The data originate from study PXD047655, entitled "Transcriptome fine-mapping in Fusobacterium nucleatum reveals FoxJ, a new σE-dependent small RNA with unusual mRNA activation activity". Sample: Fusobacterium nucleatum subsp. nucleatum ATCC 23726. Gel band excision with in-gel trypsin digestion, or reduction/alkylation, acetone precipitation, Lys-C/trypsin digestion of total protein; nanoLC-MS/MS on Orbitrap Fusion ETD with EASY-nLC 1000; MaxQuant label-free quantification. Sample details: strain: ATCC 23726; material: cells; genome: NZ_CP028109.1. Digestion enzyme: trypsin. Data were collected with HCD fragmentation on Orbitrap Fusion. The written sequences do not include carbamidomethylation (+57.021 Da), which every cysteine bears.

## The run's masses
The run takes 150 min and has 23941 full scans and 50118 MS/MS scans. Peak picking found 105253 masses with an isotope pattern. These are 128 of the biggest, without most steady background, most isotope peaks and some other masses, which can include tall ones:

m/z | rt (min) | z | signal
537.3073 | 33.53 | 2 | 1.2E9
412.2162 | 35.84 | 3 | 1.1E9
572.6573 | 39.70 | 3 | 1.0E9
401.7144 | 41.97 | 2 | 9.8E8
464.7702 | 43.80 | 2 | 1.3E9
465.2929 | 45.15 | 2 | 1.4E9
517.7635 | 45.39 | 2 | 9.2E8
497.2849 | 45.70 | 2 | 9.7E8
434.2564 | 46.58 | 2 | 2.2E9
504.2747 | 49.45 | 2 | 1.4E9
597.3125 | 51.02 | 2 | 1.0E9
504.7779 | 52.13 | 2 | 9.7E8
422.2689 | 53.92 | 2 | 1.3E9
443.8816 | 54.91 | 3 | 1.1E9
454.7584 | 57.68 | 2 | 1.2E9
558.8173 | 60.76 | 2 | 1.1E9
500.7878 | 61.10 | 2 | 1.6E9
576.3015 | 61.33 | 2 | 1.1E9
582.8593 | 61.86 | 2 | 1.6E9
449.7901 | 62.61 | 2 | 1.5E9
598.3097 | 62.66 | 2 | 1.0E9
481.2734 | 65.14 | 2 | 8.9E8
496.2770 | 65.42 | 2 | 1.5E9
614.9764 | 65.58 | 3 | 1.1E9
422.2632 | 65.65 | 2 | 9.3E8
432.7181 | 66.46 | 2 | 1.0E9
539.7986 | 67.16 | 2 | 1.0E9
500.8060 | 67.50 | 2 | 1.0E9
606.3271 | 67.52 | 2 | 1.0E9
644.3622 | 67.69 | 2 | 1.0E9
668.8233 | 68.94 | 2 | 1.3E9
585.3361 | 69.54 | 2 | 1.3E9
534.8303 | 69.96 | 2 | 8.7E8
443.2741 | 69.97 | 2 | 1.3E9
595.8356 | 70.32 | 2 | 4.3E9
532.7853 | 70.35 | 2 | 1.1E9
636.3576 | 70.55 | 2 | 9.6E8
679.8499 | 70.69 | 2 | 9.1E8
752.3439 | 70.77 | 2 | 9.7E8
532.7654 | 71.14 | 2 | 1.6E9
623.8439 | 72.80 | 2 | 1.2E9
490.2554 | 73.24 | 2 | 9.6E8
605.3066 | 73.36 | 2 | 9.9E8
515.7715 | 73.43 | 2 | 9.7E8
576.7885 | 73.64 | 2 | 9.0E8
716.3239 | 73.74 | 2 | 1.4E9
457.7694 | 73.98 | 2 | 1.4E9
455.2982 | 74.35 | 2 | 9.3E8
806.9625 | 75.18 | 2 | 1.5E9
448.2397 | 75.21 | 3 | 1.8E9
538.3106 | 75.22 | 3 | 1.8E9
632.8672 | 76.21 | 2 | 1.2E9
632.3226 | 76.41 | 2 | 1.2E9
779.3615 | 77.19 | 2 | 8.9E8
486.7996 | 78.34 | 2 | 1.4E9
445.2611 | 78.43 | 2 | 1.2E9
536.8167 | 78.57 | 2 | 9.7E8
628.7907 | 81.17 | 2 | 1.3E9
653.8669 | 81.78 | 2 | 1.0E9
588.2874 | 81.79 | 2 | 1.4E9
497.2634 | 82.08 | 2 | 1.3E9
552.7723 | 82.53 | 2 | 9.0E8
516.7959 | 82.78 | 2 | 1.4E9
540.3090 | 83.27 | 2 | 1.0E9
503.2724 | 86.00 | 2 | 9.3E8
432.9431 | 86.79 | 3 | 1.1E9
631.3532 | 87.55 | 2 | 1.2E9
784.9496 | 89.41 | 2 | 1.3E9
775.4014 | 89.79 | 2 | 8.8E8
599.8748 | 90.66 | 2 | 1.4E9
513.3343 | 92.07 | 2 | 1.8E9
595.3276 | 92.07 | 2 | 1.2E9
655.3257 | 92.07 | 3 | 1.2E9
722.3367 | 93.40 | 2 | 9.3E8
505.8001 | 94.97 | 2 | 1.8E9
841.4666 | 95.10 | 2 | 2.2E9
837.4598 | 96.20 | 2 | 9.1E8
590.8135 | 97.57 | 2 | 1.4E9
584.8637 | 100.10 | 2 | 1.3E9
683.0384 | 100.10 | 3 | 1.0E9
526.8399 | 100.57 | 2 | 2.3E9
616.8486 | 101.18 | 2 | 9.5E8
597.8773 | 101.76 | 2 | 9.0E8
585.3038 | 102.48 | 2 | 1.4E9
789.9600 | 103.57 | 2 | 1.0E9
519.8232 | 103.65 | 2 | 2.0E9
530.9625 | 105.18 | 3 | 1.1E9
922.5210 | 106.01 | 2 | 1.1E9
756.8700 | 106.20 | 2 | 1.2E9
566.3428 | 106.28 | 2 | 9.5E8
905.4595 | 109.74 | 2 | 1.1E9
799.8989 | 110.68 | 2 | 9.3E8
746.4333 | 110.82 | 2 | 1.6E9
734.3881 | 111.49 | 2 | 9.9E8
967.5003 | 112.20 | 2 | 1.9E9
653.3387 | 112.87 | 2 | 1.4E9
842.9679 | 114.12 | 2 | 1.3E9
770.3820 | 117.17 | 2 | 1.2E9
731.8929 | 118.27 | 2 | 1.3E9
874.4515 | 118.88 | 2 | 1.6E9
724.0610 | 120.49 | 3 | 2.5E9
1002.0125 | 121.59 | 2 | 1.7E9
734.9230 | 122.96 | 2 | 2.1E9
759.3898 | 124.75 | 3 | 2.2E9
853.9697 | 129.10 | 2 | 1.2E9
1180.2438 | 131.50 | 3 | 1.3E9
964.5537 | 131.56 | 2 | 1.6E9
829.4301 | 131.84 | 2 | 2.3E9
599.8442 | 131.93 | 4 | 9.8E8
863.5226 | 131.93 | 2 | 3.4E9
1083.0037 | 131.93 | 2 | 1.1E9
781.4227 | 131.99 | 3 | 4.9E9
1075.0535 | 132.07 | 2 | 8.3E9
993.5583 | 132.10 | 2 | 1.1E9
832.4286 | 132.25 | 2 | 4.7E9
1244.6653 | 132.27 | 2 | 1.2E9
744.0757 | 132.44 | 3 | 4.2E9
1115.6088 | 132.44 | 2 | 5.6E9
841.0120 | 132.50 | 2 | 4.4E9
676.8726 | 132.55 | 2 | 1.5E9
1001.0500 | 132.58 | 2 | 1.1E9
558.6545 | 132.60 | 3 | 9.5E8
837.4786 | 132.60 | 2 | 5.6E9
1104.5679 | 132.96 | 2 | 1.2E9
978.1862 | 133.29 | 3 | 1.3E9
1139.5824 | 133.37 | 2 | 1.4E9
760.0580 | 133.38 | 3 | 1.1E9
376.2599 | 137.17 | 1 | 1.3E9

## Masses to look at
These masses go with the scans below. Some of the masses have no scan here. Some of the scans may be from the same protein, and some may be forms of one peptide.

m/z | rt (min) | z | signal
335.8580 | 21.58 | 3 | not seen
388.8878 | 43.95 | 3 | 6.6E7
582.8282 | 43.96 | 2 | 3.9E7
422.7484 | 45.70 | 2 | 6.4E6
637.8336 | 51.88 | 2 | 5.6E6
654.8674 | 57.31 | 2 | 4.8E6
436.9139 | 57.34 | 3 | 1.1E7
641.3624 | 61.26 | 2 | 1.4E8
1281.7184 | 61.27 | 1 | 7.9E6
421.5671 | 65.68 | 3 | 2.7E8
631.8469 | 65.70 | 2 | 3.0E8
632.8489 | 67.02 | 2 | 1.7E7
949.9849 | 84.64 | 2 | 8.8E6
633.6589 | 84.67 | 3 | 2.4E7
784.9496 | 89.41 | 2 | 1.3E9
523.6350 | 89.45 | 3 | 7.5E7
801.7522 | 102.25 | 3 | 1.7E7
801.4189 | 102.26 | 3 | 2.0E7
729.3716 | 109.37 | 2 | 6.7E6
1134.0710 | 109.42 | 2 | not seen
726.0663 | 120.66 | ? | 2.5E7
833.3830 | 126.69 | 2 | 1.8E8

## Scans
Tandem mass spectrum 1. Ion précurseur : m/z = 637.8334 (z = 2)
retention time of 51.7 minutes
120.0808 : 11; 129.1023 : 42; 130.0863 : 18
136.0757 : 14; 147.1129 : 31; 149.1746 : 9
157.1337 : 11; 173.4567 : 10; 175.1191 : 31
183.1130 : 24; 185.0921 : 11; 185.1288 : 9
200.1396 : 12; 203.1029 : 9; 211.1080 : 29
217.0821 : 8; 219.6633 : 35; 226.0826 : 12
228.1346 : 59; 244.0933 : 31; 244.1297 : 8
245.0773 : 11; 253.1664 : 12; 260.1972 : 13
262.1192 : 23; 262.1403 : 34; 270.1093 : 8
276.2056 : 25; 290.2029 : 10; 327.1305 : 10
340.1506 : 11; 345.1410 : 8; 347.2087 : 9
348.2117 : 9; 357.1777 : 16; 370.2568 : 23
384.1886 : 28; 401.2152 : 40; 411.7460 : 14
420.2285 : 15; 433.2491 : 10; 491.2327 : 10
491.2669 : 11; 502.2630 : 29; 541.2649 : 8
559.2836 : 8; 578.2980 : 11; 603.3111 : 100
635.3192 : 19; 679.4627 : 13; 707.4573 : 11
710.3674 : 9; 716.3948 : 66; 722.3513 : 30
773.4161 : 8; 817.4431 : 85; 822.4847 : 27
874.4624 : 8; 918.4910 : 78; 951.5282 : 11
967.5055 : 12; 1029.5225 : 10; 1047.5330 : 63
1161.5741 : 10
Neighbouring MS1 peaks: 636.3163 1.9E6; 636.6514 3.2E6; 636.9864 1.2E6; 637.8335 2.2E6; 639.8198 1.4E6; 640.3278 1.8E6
Best hit: LNETTITTPER
Conf.: 0.99
Could also be: none close
Source protein: TonB-dependent receptor plug domain protein (HMPREF0397_1632, D5REJ7)
Fragment annotation:
| m/z | ion |
|---|---|
| 603.3111 | y5 |
| 817.4431 | y7 |
| 918.4910 | y8 |
| 716.3948 | y6 |
| 1047.5330 | y9 |
| 228.1346 | b2 |
| 401.2152 | y3 |
| 244.0933 | int NE |
| 175.1191 | y1 |
| 211.1080 | b2-NH3 |
| 502.2630 | y4 |
| 384.1886 | y3-NH3 |
| 357.1777 | b3 |
| 200.1396 | a2 |
| 226.0826 | int NE-H2O |
| 185.0921 | int TT-H2O |
| 340.1506 | b3-NH3 |
| 1029.5225 | y9-H2O |
| 1161.5741 | y10 |
| 327.1305 | int NET-H2O |
| 203.1029 | int TT |
| 345.1410 | int NET |
| 541.2649 | b5-H2O |

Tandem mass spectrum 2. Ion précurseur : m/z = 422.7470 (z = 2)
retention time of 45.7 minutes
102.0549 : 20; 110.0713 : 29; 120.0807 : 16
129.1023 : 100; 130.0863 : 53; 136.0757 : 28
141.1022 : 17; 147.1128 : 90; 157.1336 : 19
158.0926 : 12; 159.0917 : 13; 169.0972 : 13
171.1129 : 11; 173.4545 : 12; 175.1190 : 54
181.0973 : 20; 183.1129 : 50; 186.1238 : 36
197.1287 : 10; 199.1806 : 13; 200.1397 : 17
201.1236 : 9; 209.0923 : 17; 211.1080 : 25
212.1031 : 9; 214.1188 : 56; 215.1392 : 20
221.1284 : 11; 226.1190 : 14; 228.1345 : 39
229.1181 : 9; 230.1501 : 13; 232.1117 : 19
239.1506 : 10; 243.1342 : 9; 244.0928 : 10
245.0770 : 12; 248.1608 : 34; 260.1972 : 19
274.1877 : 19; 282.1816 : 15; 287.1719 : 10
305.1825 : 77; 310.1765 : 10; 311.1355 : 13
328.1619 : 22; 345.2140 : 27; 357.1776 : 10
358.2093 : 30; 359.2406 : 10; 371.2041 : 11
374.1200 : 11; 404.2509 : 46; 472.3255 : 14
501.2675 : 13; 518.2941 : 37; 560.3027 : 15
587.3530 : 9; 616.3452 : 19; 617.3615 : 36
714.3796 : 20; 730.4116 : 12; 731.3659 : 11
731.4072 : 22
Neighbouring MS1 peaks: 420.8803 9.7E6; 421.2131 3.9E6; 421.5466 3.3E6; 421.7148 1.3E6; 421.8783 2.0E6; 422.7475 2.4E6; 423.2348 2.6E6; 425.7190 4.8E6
Best hit: LNVNVGTK
Conf.: 0.99
Could also be: none close
Source protein: TonB-dependent receptor plug domain protein (HMPREF0397_1632, D5REJ7)
Fragment annotation:
| m/z | ion |
|---|---|
| 129.1023 | y1-H2O |
| 147.1128 | y1 |
| 305.1825 | y3 |
| 130.0863 | y1-NH3 |
| 404.2509 | y4 |
| 228.1345 | b2 |
| 518.2941 | y5 |
| 617.3615 | y6 |
| 248.1608 | y2 |
| 211.1080 | b2-NH3 |
| 731.4072 | y7 |
| 328.1619 | int NVN |
| 714.3796 | y7-NH3 |
| 200.1397 | a2 |
| 230.1501 | y2-H2O |
| 501.2675 | y5-NH3 |
| 310.1765 | b3-NH3 |
| 287.1719 | y3-H2O |

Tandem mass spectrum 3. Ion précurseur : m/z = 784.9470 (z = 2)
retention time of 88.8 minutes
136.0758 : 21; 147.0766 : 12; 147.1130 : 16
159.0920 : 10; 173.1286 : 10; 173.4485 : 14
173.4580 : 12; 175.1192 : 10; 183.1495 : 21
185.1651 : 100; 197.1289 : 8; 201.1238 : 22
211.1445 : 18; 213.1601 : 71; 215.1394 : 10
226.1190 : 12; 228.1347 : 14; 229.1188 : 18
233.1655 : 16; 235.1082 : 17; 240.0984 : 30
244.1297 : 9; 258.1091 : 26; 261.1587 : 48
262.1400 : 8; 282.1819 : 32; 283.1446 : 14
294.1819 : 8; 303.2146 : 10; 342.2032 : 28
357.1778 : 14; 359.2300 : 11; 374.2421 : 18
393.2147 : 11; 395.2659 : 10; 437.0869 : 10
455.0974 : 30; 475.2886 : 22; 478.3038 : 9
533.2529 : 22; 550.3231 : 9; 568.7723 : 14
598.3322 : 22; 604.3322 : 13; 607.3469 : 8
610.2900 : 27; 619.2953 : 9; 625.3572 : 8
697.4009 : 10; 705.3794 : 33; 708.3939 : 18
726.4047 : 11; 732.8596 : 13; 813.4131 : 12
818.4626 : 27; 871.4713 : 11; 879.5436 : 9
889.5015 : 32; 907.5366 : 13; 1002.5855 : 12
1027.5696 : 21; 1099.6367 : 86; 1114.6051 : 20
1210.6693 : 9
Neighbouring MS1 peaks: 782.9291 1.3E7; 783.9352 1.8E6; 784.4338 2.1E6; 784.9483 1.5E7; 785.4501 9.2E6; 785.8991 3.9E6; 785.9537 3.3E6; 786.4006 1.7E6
Best hit: IVEQPLALTETLNK
Conf.: 0.99
Could also be: none close
Source protein: Small ribosomal subunit protein uS9 (rpsI, Q8RGG8)
Fragment annotation:
| m/z | ion |
|---|---|
| 185.1651 | a2 |
| 1099.6367 | y10 |
| 213.1601 | b2 |
| 261.1587 | y2 |
| 705.3794 | y6 |
| 282.1819 | int PLA |
| 889.5015 | y8 |
| 240.0984 | int EQ-H2O |
| 342.2032 | b3 |
| 818.4626 | y7 |
| 258.1091 | int EQ |
| 475.2886 | y4 |
| 201.1238 | int VE-CO |
| 183.1495 | int PL-CO |
| 229.1188 | int VE |
| 374.2421 | y3 |
| 211.1445 | int PL |
| 147.1130 | y1 |
| 357.1778 | int VEQ |
| 228.1347 | int LN |
| 604.3322 | y5 |
| 1002.5855 | y9 |
| 226.1190 | int QP |
| 215.1394 | int LT |
| 395.2659 | int PLAL |
| 244.1297 | y2-NH3 |
| 550.3231 | y10²⁺ |
| 1210.6693 | y11-NH3 |
| 625.3572 | int PLALTE |
| 197.1289 | int LT-H2O |

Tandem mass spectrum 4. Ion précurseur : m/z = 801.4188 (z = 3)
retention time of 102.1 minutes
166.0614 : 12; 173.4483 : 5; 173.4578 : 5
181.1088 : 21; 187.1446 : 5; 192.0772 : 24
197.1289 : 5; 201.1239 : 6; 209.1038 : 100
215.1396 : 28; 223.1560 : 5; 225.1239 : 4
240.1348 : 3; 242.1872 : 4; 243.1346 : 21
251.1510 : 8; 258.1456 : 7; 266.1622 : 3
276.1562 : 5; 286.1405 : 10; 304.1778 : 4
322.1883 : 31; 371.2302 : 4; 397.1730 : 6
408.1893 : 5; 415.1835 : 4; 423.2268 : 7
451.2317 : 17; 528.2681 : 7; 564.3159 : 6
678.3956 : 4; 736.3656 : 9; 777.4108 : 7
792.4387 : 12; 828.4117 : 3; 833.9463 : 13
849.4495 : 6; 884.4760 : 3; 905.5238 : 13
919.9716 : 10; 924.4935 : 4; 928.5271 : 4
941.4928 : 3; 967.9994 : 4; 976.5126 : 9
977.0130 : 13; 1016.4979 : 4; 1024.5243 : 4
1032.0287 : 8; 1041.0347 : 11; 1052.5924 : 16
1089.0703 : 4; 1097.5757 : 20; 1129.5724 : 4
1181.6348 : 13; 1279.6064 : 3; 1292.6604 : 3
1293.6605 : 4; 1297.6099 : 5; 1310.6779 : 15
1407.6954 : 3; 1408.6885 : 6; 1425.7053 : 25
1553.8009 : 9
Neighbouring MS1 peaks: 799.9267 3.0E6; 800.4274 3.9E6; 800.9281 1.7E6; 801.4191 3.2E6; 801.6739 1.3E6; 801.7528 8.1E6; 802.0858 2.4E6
Best hit: AHLELGDLKDEEFLNRVFEK
Conf.: 0.99
Could also be: none close
Source protein: UDP-glucose 4-epimerase (galE, D5RCY1)
Fragment annotation:
| m/z | ion |
|---|---|
| 209.1038 | b2 |
| 322.1883 | b3 |
| 215.1396 | int LE-CO |
| 1425.7053 | y11 |
| 243.1346 | int LE |
| 181.1088 | a2 |
| 1097.5757 | y18²⁺ |
| 451.2317 | b4 |
| 1052.5924 | y8 |
| 1310.6779 | y10 |
| 833.9463 | y13²⁺ |
| 905.5238 | y7 |
| 1181.6348 | y9 |
| 977.0130 | y16²⁺ 13C |
| 792.4387 | y6 |
| 1041.0347 | y17²⁺ |
| 919.9716 | y15²⁺ |
| 286.1405 | int LGD |
| 976.5126 | y16²⁺ |
| 736.3656 | b7 |
| 1553.8009 | y12 |
| 251.1510 | int HL |
| 1032.0287 | y17-H2O²⁺ |
| 423.2268 | y3 |
| 258.1456 | y2-H2O |
| 777.4108 | y12²⁺ |
| 1408.6885 | y11-NH3 |
| 849.4495 | b8 |
| 564.3159 | b5 |
| 223.1560 | int HL-CO |
| 276.1562 | y2 |
| 304.1778 | b3-H2O |
| 1089.0703 | y18-NH3²⁺ |
| 242.1872 | int LK |
| 967.9994 | y16-NH3²⁺ |
| 1293.6605 | y10-NH3 |
| 415.1835 | int ELGD |
| 678.3956 | y5 |
| 225.1239 | int LE-H2O |
| 1407.6954 | y11-H2O |
| 1292.6604 | y10-H2O |

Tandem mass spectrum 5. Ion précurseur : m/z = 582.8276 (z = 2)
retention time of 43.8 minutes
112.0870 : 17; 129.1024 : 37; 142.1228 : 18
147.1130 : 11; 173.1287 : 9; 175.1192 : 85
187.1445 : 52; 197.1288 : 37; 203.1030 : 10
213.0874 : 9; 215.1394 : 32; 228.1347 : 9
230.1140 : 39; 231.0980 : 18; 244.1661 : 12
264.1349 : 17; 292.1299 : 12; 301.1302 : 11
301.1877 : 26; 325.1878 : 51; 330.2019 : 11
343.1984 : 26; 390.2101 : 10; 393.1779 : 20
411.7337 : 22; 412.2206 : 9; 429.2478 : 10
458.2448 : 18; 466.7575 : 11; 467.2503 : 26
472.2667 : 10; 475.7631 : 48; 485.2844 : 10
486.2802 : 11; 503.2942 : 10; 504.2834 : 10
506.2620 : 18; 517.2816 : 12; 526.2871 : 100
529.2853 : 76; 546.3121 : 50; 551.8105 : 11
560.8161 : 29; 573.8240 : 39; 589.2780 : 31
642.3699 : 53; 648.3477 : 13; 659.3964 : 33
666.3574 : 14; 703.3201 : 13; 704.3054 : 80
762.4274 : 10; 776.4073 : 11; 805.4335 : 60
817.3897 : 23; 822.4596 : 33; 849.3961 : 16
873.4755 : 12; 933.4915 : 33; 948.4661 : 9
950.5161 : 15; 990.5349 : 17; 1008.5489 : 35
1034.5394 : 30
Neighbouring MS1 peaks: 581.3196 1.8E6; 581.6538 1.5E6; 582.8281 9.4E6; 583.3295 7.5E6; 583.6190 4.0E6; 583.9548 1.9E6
Best hit: ITQYLGTGRR
Conf.: 0.99
Could also be: none close
Source protein: Small ribosomal subunit protein uS9 (rpsI, Q8RGG8)
Fragment annotation:
| m/z | ion |
|---|---|
| 526.2871 | y9²⁺ |
| 175.1192 | y1 |
| 529.2853 | y5-NH3 |
| 805.4335 | y7-NH3 |
| 642.3699 | y6-NH3 |
| 187.1445 | a2 |
| 325.1878 | b3-H2O |
| 546.3121 | y5 |
| 475.7631 | y8²⁺ |
| 573.8240 | prec-H2O²⁺ |
| 230.1140 | int TQ |
| 197.1288 | b2-H2O |
| 822.4596 | y7 |
| 933.4915 | y8-NH3 |
| 659.3964 | y6 |
| 215.1394 | b2 |
| 1034.5394 | y9-NH3 |
| 467.2503 | y8-NH3²⁺ |
| 343.1984 | b3 |
| 411.7337 | y7²⁺ |
| 393.1779 | int TQY |
| 506.2620 | b4 |
| 112.0870 | Imm-R-NH3 |
| 990.5349 | b9 |
| 264.1349 | int QY-CO |
| 950.5161 | y8 |
| 292.1299 | int QY |
| 517.2816 | y9-H2O²⁺ |
| 330.2019 | y6²⁺ |
| 466.7575 | y8-H2O²⁺ |
| 472.2667 | y4-NH3 |

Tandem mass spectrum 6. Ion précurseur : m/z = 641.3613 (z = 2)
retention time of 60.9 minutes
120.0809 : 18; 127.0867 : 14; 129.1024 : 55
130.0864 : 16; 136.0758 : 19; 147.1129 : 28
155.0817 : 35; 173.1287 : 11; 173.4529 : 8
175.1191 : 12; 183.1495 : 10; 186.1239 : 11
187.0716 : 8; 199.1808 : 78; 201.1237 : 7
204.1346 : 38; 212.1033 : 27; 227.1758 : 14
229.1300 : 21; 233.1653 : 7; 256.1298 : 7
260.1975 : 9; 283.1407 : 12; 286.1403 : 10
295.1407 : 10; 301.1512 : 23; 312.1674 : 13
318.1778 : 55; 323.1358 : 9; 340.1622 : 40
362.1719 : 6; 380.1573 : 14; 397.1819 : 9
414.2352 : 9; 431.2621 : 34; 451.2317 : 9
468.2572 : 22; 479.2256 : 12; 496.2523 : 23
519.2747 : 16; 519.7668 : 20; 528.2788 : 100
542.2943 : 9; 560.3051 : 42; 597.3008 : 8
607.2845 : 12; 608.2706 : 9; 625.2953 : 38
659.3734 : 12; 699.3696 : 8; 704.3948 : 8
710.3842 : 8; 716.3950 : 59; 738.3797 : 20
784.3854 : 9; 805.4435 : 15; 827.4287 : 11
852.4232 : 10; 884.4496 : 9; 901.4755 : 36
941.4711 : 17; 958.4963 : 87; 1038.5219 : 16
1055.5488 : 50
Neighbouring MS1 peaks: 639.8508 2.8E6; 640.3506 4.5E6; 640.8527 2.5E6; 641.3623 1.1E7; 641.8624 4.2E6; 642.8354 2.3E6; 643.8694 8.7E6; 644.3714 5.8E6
Best hit: LIPGGQGVEINGK
Conf.: 0.99
Could also be: none close
Source protein: Small ribosomal subunit protein uS9 (rpsI, Q8RGG8)
Fragment annotation:
| m/z | ion |
|---|---|
| 528.2788 | y11²⁺ |
| 958.4963 | y10 |
| 199.1808 | a2 |
| 716.3950 | y7 |
| 318.1778 | y3 |
| 129.1024 | y1-H2O |
| 1055.5488 | y11 |
| 560.3051 | y5 |
| 340.1622 | int PGGQ |
| 204.1346 | y2 |
| 901.4755 | y9 |
| 155.0817 | int PG |
| 431.2621 | y4 |
| 147.1129 | y1 |
| 212.1033 | int PGG |
| 496.2523 | int PGGQGV |
| 301.1512 | y3-NH3 |
| 519.7668 | y11-NH3²⁺ |
| 941.4711 | y10-NH3 |
| 130.0864 | y1-NH3 |
| 519.2747 | y11-H2O²⁺ |
| 1038.5219 | y11-NH3 |
| 127.0867 | int PG-CO |
| 227.1758 | b2 |
| 659.3734 | y6 |
| 186.1239 | y2-H2O |
| 827.4287 | y8-NH3 |
| 286.1403 | int GVE |
| 397.1819 | int PGGQG |
| 542.2943 | y5-H2O |
| 414.2352 | y4-NH3 |
| 884.4496 | y9-NH3 |
| 699.3696 | y7-NH3 |

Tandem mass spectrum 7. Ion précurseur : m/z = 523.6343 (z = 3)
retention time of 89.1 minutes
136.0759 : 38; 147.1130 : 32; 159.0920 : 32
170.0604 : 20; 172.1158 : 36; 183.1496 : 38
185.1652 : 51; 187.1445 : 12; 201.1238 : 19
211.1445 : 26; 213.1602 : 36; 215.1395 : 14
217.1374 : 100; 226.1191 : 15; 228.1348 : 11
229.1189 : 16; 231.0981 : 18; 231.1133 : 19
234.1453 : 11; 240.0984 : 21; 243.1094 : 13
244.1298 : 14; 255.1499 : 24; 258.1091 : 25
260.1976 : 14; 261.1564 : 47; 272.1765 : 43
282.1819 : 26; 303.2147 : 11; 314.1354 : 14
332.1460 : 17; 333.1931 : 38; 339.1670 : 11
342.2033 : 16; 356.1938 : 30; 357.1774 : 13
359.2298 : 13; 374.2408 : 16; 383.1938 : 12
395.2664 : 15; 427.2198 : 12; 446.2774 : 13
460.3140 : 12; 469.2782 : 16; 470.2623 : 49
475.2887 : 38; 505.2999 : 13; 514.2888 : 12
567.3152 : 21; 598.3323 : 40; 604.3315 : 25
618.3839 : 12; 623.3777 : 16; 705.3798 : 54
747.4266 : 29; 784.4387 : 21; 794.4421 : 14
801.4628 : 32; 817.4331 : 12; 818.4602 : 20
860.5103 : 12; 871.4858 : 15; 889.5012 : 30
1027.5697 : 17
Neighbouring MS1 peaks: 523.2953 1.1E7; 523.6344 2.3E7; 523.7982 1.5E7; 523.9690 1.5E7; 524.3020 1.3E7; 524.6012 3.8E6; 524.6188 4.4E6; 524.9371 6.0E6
Same neutral mass as scan 3, in a different charge state and at about the same time. The peaks in common include that scan's y1, y2, y3, y4, y5, y6, y7 and y8.
Best hit: IVEQPLALTETLNK
Conf.: 0.99
Could also be: none close
Source protein: Small ribosomal subunit protein uS9 (rpsI, Q8RGG8)
Fragment annotation:
| m/z | ion |
|---|---|
| 705.3798 | y6 |
| 185.1652 | a2 |
| 470.2623 | b4 |
| 261.1564 | y2 |
| 475.2887 | y4 |
| 213.1602 | b2 |
| 147.1130 | y1 |
| 889.5012 | y8 |
| 282.1819 | int PLA |
| 604.3315 | y5 |
| 567.3152 | b5 |
| 818.4602 | y7 |
| 332.1460 | int TET |
| 374.2408 | y3 |
| 342.2033 | b3 |
| 395.2664 | int PLAL |
| 871.4858 | y8-H2O |
| 314.1354 | int TET-H2O |
| 244.1298 | y2-NH3 |
| 357.1774 | int VEQ |
| 339.1670 | int VEQ-H2O |
Further peaks fit a co-eluting peptide: WIEISALSK, charge 2, m/z 523.80; its peaks: y2 234.1453, y5 505.2999, y6 618.3839, y7 747.4266, y8 860.5103

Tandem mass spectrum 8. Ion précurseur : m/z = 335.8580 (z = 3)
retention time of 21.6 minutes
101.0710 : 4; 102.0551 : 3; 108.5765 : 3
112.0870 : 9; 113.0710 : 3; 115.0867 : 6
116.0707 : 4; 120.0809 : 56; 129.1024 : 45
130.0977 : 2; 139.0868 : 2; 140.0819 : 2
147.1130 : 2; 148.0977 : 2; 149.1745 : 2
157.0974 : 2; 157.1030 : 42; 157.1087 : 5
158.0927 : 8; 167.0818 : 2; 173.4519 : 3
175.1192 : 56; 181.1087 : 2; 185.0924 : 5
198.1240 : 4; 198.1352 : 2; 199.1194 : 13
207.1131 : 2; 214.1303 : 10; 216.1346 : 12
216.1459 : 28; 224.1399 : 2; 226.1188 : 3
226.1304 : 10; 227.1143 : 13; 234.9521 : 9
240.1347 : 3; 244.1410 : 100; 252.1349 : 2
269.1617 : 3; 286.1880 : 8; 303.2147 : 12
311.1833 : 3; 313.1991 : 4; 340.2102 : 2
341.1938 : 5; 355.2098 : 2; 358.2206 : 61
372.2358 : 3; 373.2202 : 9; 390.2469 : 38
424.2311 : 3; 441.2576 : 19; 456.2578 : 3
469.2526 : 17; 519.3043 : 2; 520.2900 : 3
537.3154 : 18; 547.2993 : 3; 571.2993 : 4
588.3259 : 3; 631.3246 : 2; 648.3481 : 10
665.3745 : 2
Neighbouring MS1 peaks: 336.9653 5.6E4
Best hit: RSPQFSKR
Conf.: 0.99
Could also be: none close
Source protein: Small ribosomal subunit protein uS9 (rpsI, Q8RGG8)
Fragment annotation:
| m/z | ion |
|---|---|
| 244.1410 | b2 |
| 175.1192 | y1 |
| 120.0809 | Imm-F |
| 390.2469 | y3 |
| 216.1459 | a2 |
| 441.2576 | a4 |
| 537.3154 | y4 |
| 469.2526 | b4 |
| 227.1143 | b2-NH3 |
| 303.2147 | y2 |
| 216.1346 | int SK |
| 648.3481 | y5-NH3 |
| 226.1304 | b2-H2O |
| 112.0870 | Imm-R-NH3 |
| 373.2202 | y3-NH3 |
| 286.1880 | y2-NH3 |
| 158.0927 | y1-NH3 |
| 185.0924 | int SP |
| 157.1087 | y1-H2O |
| 341.1938 | b3 |
| 198.1240 | int PQ-CO |
| 313.1991 | a3 |
| 101.0710 | Imm-Q |
| 520.2900 | y4-NH3 |
| 226.1188 | int PQ |
| 372.2358 | y3-H2O |
| 269.1617 | y4²⁺ |
| 519.3043 | y4-H2O |
| 157.0974 | int SP-CO |
| 665.3745 | y5 |
| 167.0818 | int SP-H2O |

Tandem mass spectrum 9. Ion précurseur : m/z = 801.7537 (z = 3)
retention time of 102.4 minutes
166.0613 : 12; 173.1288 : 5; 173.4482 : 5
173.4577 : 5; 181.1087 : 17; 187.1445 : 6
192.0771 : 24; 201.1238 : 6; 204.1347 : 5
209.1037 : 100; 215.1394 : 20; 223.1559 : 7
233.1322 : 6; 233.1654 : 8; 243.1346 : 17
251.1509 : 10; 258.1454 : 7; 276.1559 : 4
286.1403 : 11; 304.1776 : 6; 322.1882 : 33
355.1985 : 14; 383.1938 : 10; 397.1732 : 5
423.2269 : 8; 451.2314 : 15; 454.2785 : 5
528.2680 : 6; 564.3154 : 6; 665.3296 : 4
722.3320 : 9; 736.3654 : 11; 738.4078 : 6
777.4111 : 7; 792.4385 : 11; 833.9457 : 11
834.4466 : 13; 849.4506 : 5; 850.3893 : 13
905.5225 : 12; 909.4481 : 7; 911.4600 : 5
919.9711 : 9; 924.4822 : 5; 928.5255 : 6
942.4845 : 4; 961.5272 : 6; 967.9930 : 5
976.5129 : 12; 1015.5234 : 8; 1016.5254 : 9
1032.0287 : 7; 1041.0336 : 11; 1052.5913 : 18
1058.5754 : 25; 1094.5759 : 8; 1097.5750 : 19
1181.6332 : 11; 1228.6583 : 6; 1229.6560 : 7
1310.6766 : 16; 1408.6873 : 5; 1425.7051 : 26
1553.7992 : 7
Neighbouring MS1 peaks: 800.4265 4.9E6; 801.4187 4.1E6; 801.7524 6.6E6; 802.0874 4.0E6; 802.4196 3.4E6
Best hit: AHLELGDLKDEEFLNRVFEK via the M+1 peak
Conf.: 0.99
Could also be: none close
Source protein: UDP-glucose 4-epimerase (galE, D5RCY1)
Fragment annotation:
| m/z | ion |
|---|---|
| 209.1037 | b2 |
| 322.1882 | b3 |
| 1425.7051 | y11 |
| 215.1394 | int LE-CO |
| 1097.5750 | y18²⁺ |
| 1052.5913 | y8 |
| 181.1087 | a2 |
| 243.1346 | int LE |
| 1310.6766 | y10 |
| 451.2314 | b4 |
| 834.4466 | y13²⁺ 13C |
| 976.5129 | y16²⁺ |
| 905.5225 | y7 |
| 792.4385 | y6 |
| 833.9457 | y13²⁺ |
| 1041.0336 | y17²⁺ |
| 286.1403 | int LGD |
| 736.3654 | b7 |
| 1181.6332 | y9 |
| 251.1509 | int HL |
| 919.9711 | y15²⁺ |
| 423.2269 | y3 |
| 1032.0287 | y17-H2O²⁺ |
| 258.1454 | y2-H2O |
| 777.4111 | y12²⁺ |
| 223.1559 | int HL-CO |
| 1553.7992 | y12 |
| 304.1776 | b3-H2O |
| 564.3154 | b5 |
| 849.4506 | b8 |
| 911.4600 | y15-NH3²⁺ |
| 1408.6873 | y11-NH3 |
| 967.9930 | y16-NH3²⁺ |
| 276.1559 | y2 |

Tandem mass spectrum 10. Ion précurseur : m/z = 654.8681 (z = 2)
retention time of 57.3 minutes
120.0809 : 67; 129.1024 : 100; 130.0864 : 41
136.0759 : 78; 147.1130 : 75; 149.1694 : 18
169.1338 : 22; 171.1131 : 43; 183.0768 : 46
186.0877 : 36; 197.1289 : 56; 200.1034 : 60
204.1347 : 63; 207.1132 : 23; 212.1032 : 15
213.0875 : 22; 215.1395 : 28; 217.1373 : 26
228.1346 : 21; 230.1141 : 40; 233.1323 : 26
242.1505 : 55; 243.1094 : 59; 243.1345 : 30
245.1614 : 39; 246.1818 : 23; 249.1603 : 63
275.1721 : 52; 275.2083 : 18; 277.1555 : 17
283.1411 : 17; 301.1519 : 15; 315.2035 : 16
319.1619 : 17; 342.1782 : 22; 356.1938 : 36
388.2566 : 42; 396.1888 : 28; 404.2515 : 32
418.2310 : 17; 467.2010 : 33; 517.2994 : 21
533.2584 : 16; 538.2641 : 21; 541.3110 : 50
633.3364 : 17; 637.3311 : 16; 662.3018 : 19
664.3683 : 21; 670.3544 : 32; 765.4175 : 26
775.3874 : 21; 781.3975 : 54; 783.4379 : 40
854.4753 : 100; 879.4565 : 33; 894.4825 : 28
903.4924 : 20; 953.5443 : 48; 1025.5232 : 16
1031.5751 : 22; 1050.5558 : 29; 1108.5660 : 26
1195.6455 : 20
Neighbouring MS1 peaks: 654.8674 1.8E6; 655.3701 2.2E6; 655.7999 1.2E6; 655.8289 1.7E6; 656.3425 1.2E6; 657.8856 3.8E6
Best hit: IGGQVALEHSIGK
Conf.: 0.99
Could also be: none close
Source protein: TonB-dependent receptor plug domain protein (HMPREF0397_1632, D5REJ7)
Fragment annotation:
| m/z | ion |
|---|---|
| 854.4753 | y8 |
| 129.1024 | y1-H2O |
| 147.1130 | y1 |
| 204.1347 | y2 |
| 243.1094 | int GGQ |
| 541.3110 | y5 |
| 953.5443 | y9 |
| 171.1131 | b2 |
| 130.0864 | y1-NH3 |
| 783.4379 | y7 |
| 356.1938 | b4 |
| 670.3544 | y6 |
| 404.2515 | y4 |
| 342.1782 | int GGQV |
| 228.1346 | b3 |
| 1195.6455 | y12 |
Further peaks fit a co-eluting peptide: AQTQNTFEIGAK, charge 2, m/z 654.33; its peaks: b2 200.1034, y3 275.1721, b3 301.1519, y4 388.2566, y5 517.2994, y6 664.3683, y7 765.4175, y8 879.4565, y10 1108.5660

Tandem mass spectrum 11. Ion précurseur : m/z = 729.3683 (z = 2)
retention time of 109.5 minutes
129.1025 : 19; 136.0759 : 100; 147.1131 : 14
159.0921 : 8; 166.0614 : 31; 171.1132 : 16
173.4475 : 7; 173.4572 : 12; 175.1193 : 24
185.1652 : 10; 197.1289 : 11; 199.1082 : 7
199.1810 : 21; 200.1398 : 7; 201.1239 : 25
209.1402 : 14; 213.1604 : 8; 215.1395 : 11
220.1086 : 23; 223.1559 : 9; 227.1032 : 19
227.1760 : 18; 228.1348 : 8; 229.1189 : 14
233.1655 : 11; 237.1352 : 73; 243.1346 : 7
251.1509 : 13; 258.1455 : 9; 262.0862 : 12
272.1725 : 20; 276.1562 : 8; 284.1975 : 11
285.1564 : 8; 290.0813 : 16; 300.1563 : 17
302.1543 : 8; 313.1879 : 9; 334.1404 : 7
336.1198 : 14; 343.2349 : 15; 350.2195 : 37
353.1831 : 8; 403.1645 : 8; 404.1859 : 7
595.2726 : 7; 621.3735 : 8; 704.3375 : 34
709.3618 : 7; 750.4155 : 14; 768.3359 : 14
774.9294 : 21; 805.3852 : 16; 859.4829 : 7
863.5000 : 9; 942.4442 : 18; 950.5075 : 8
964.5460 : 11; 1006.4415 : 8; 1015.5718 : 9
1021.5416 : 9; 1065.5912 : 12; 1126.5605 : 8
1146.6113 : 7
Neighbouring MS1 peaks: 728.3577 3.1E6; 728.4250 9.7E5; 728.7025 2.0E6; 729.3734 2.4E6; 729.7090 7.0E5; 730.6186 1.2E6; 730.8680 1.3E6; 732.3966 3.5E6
Best hit: no peptide assigned

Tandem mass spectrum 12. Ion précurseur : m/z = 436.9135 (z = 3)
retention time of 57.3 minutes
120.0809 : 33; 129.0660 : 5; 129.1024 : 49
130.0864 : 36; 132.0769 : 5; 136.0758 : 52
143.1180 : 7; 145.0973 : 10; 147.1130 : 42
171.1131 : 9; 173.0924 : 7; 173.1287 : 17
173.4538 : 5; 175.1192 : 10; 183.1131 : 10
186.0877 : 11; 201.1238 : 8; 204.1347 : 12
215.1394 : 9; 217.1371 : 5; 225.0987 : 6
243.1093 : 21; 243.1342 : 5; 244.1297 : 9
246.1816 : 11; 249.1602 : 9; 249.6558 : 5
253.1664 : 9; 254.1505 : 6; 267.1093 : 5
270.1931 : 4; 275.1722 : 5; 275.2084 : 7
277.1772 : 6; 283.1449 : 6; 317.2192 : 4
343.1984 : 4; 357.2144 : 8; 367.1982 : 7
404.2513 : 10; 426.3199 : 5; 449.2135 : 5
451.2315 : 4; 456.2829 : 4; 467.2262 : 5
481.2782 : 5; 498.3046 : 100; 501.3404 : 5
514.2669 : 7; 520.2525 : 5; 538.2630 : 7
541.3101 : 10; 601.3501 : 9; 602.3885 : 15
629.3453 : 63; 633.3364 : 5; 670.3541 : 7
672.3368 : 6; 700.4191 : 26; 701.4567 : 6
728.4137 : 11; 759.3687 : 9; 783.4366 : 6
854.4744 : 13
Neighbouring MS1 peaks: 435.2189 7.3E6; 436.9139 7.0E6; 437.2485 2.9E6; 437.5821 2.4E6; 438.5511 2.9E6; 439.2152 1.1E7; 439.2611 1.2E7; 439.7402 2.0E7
The same neutral mass as scan 10, in a different charge state and at about the same time. The peaks in common include that scan's b2, y1, y2, y4, y5, y6, y7 and y8.
Best hit: IGGQVALEHSIGK
Conf.: 0.99
Could also be: none close
Source protein: TonB-dependent receptor plug domain protein (HMPREF0397_1632, D5REJ7)
Fragment annotation:
| m/z | ion |
|---|---|
| 129.1024 | y1-H2O |
| 147.1130 | y1 |
| 130.0864 | y1-NH3 |
| 854.4744 | y8 |
| 204.1347 | y2 |
| 541.3101 | y5 |
| 404.2513 | y4 |
| 171.1131 | b2 |
| 670.3541 | y6 |
| 143.1180 | a2 |
| 783.4366 | y7 |
| 317.2192 | y3 |

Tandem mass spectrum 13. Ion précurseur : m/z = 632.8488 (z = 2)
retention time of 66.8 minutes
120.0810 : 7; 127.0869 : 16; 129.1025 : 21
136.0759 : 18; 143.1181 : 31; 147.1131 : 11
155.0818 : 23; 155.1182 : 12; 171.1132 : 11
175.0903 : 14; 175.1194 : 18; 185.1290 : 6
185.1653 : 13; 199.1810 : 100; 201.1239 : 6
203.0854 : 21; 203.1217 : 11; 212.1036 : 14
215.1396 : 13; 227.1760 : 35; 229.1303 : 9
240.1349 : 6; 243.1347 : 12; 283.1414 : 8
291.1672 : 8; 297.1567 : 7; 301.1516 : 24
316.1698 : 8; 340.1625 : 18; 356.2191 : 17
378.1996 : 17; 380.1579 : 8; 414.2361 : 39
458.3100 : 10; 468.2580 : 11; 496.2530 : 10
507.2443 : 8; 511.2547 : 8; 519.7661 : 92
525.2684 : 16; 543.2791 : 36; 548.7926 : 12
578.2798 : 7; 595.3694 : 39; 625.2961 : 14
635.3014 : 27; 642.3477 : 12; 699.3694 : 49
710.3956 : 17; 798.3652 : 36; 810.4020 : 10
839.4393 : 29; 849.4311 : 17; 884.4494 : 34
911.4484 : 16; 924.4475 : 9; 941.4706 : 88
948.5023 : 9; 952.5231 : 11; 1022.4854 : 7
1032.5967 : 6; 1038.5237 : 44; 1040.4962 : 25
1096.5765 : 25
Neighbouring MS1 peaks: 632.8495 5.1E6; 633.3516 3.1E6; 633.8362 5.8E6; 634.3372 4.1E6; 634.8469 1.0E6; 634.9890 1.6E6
Relative to scan 6, this peptide measures about 17.03 Da lighter. The peaks in common include scan 6's b2 and y1. Moved by the same mass: scan 6's y3 to 301.1516, y4 to 414.2361, y5 to 543.2791, y6 to 642.3477, y7 to 699.3694.
Best hit: LIPGGQGVEIN[Ammonia-loss]GK
Conf.: 0.75
Could also be: none of these, probability 0.25
Source protein: Small ribosomal subunit protein uS9 (rpsI, Q8RGG8), if the peptide is right
Fragment annotation:
| m/z | ion |
|---|---|
| 199.1810 | a2 |
| 519.7661 | y11²⁺ |
| 941.4706 | y10 |
| 699.3694 | y7 |
| 1038.5237 | y11 |
| 414.2361 | y4 |
| 543.2791 | y5 |
| 227.1760 | b2 |
| 884.4494 | y9 |
| 301.1516 | y3 |
| 155.0818 | int PG |
| 129.1025 | y1-H2O |
| 340.1625 | int PGGQ |
| 525.2684 | y5-H2O |
| 127.0869 | int PG-CO |
| 212.1036 | int PGG |
| 215.1396 | int EI-CO |
| 642.3477 | y6 |
| 243.1347 | int EI |
| 147.1131 | y1 |
| 496.2530 | int PGGQGV |
| 810.4020 | y8-NH3 |
| 924.4475 | y10-NH3 |
| 511.2547 | y11-NH3²⁺ |
| 283.1414 | y3-H2O |

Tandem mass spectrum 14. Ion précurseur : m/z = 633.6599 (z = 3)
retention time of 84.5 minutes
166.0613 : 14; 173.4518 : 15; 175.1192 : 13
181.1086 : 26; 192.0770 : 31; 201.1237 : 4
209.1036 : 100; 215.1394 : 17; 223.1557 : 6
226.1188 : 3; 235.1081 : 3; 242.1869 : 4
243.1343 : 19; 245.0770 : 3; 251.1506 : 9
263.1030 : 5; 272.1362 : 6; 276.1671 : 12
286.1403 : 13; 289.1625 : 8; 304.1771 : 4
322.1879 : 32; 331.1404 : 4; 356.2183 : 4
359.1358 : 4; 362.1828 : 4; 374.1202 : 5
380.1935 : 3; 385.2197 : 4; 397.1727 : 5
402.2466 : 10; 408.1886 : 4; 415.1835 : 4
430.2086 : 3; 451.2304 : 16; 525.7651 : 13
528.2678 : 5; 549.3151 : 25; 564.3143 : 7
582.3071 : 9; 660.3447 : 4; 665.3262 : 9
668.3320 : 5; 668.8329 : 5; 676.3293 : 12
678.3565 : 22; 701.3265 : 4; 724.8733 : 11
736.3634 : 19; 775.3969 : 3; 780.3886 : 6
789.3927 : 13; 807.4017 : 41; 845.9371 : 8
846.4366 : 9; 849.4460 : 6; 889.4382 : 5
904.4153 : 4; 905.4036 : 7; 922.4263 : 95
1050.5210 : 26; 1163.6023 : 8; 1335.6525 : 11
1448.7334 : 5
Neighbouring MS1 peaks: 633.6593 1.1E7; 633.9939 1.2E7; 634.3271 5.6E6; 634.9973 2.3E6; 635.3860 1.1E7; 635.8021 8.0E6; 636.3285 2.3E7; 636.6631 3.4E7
Against scan 4, this peptide measures about 503.28 Da lighter. Shared peaks include scan 4's b2, b3, b4, b5, b7 and b8. Shifted by that mass: that scan's y5 to 175.1192 (y1 here), y6 to 289.1625 (y2 here), y7 to 402.2466 (y3 here), y8 to 549.3151 (y4 here), y9 to 678.3565 (y5 here).
Best hit: AHLELGDLKDEEFLNR
Conf.: 0.99
Could also be: none close
Source protein: UDP-glucose 4-epimerase (galE, D5RCY1)
Fragment annotation:
| m/z | ion |
|---|---|
| 209.1036 | b2 |
| 922.4263 | y7 |
| 807.4017 | y6 |
| 322.1879 | b3 |
| 1050.5210 | y8 |
| 181.1086 | a2 |
| 549.3151 | y4 |
| 678.3565 | y5 |
| 243.1343 | int LE |
| 736.3634 | b7 |
| 215.1394 | int LE-CO |
| 451.2304 | b4 |
| 175.1192 | y1 |
| 286.1403 | int LGD |
| 789.3927 | y13²⁺ |
| 525.7651 | y8²⁺ |
| 1335.6525 | y11 |
| 724.8733 | y12²⁺ |
| 402.2466 | y3 |
| 582.3071 | y9²⁺ |
| 846.4366 | y14²⁺ 13C |
| 251.1506 | int HL |
| 289.1625 | y2 |
| 845.9371 | y14²⁺ |
| 1163.6023 | y9 |
| 564.3143 | b5 |
| 905.4036 | y7-NH3 |
| 780.3886 | y13-H2O²⁺ |
| 272.1362 | y2-NH3 |
| 223.1557 | int HL-CO |
| 849.4460 | b8 |
| 668.8329 | y11²⁺ 13C |
| 374.1202 | int DEE |
| 668.3320 | y11²⁺ |
| 1448.7334 | y12 |
| 242.1869 | int LK |
| 362.1828 | int HLE-H2O |
| 415.1835 | int ELGD |
| 660.3447 | y5-H2O |
| 356.2183 | int LEL |
| 385.2197 | y3-NH3 |
| 904.4153 | y7-H2O |
| 304.1771 | b3-H2O |
| 245.0770 | int DE |
| 380.1935 | int HLE |
| 226.1188 | b4²⁺ |

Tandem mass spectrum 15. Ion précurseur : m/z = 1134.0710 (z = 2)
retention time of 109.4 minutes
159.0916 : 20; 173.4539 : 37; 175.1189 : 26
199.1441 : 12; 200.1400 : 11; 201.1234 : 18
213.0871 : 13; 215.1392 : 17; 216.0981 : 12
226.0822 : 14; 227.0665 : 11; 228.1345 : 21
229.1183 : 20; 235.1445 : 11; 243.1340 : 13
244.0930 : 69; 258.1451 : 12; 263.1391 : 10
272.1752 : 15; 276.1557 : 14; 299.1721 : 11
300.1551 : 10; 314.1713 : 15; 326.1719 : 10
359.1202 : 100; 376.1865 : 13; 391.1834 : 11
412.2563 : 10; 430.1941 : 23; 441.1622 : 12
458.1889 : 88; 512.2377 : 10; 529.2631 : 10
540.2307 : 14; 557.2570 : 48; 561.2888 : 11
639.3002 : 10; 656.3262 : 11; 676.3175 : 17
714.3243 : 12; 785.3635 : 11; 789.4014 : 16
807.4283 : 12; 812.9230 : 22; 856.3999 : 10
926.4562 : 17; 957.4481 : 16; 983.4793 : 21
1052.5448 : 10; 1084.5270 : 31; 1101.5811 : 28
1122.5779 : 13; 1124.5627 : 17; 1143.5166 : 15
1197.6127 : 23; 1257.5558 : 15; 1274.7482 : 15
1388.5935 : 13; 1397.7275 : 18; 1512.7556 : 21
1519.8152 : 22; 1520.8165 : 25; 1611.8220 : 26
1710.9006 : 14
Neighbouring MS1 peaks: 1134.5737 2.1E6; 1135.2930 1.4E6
Best hit: NEDVVVVDSLITGHIDAVDEK
Conf.: 0.99
Could also be: none close
Source protein: UDP-glucose 4-epimerase (galE, D5RCY1)
Fragment annotation:
| m/z | ion |
|---|---|
| 359.1202 | b3 |
| 458.1889 | b4 |
| 244.0930 | b2 |
| 557.2570 | b5 |
| 1084.5270 | y10 |
| 1611.8220 | y15 |
| 430.1941 | a4 |
| 1197.6127 | y11 |
| 1512.7556 | y14 |
| 983.4793 | y9 |
| 229.1183 | int ID |
| 201.1234 | int SL |
| 1397.7275 | y13 |
| 926.4562 | y8 |
| 676.3175 | y6 |
| 215.1392 | int IT |
| 957.4481 | b9 |
| 789.4014 | y7 |
| 314.1713 | int DVV |
| 1710.9006 | y16 |
| 276.1557 | y2 |
| 226.0822 | b2-H2O |
| 540.2307 | b5-NH3 |
| 216.0981 | a2 |
| 258.1451 | y2-H2O |
| 199.1441 | int VV |
| 441.1622 | b4-NH3 |
| 656.3262 | b6 |
| 561.2888 | y5 |
| 391.1834 | y3 |
| 227.0665 | b2-NH3 |
| 639.3002 | b6-NH3 |
| 300.1551 | int IDA |
| 529.2631 | a5 |

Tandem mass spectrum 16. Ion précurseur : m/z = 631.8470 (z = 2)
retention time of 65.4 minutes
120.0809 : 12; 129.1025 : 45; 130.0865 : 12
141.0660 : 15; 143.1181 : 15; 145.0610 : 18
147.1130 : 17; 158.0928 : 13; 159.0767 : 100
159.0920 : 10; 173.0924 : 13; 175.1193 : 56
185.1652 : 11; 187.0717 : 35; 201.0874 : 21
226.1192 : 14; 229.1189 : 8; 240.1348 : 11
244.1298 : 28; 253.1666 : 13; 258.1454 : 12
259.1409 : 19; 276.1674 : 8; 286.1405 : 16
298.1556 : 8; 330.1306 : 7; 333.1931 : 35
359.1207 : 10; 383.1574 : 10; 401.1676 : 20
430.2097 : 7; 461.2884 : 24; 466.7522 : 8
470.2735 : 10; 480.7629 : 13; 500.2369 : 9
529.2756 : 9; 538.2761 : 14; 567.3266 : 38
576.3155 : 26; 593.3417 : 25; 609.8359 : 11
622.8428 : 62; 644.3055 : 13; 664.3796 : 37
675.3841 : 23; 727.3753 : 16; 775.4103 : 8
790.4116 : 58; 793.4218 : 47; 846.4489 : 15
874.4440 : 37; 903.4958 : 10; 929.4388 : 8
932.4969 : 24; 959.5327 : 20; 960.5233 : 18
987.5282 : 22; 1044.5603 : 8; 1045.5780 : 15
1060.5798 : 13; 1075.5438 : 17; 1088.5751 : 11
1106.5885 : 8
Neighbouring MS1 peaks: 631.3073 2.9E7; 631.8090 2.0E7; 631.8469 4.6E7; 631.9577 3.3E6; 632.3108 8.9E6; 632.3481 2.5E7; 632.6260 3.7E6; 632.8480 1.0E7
Best hit: EALREAGFLTR
Conf.: 0.99
Could also be: none close
Source protein: Small ribosomal subunit protein uS9 (rpsI, Q8RGG8)
Fragment annotation:
| m/z | ion |
|---|---|
| 622.8428 | prec-H2O²⁺ |
| 175.1193 | y1 |
| 793.4218 | y7 |
| 567.3266 | y10²⁺ |
| 874.4440 | b8 |
| 664.3796 | y6 |
| 576.3155 | y5-NH3 |
| 593.3417 | y5 |
| 932.4969 | y8-NH3 |
| 987.5282 | b9 |
| 201.0874 | b2 |
| 959.5327 | a9 |
| 259.1409 | y2-NH3 |
| 727.3753 | b7 |
| 846.4489 | a8 |
| 1045.5780 | y9-NH3 |
| 173.0924 | a2 |
| 1060.5798 | a10 |
| 158.0928 | y1-NH3 |
| 120.0809 | Imm-F |
| 1088.5751 | b10 |
| 470.2735 | b4 |
| 466.7522 | y8-NH3²⁺ |
| 276.1674 | y2 |
| 775.4103 | y7-H2O |

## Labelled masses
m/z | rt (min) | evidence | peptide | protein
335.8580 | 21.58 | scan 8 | RSPQFSKR | rpsI
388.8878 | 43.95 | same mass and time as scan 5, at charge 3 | ITQYLGTGRR | rpsI
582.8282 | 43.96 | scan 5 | ITQYLGTGRR | rpsI
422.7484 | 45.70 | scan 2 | LNVNVGTK | TonB-dependent receptor plug domain protein (D5REJ7)
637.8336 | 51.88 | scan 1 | LNETTITTPER | TonB-dependent receptor plug domain protein (D5REJ7)
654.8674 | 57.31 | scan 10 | IGGQVALEHSIGK | TonB-dependent receptor plug domain protein (D5REJ7)
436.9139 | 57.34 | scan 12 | IGGQVALEHSIGK | TonB-dependent receptor plug domain protein (D5REJ7)
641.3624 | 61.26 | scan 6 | LIPGGQGVEINGK | rpsI
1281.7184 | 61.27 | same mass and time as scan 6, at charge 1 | LIPGGQGVEINGK | rpsI
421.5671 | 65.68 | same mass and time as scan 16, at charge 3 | EALREAGFLTR | rpsI
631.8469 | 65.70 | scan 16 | EALREAGFLTR | rpsI
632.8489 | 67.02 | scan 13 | LIPGGQGVEIN[Ammonia-loss]GK (uncertain) | rpsI, if the peptide is right
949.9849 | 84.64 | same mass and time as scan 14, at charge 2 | AHLELGDLKDEEFLNR | galE
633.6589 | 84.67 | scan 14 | AHLELGDLKDEEFLNR | galE
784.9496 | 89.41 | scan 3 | IVEQPLALTETLNK | rpsI
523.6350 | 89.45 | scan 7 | IVEQPLALTETLNK | rpsI
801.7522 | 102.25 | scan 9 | AHLELGDLKDEEFLNRVFEK via the M+1 peak | galE
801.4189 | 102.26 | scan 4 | AHLELGDLKDEEFLNRVFEK | galE
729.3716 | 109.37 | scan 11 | unassigned | -
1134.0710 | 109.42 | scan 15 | NEDVVVVDSLITGHIDAVDEK | galE
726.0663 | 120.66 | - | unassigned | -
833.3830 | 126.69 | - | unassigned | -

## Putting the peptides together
- Scans 1, 2, 10 and 12: 3 peptides of TonB-dependent receptor plug domain protein (HMPREF0397_1632, D5REJ7). These scans cover residues 29-39, 176-183 and 504-516 of its 647 residues.
- Scans 3, 5, 6, 7, 8 and 16: 5 peptides of Small ribosomal subunit protein uS9 (rpsI, Q8RGG8). These scans cover residues 5-14, 23-35, 50-63, 99-109 and 126-133 of its 133 residues. Scan 13 may belong here too.
- Scans 4, 9, 14 and 15: 3 peptides of UDP-glucose 4-epimerase (galE, D5RCY1). These scans cover residues 24-64 of its 329 residues.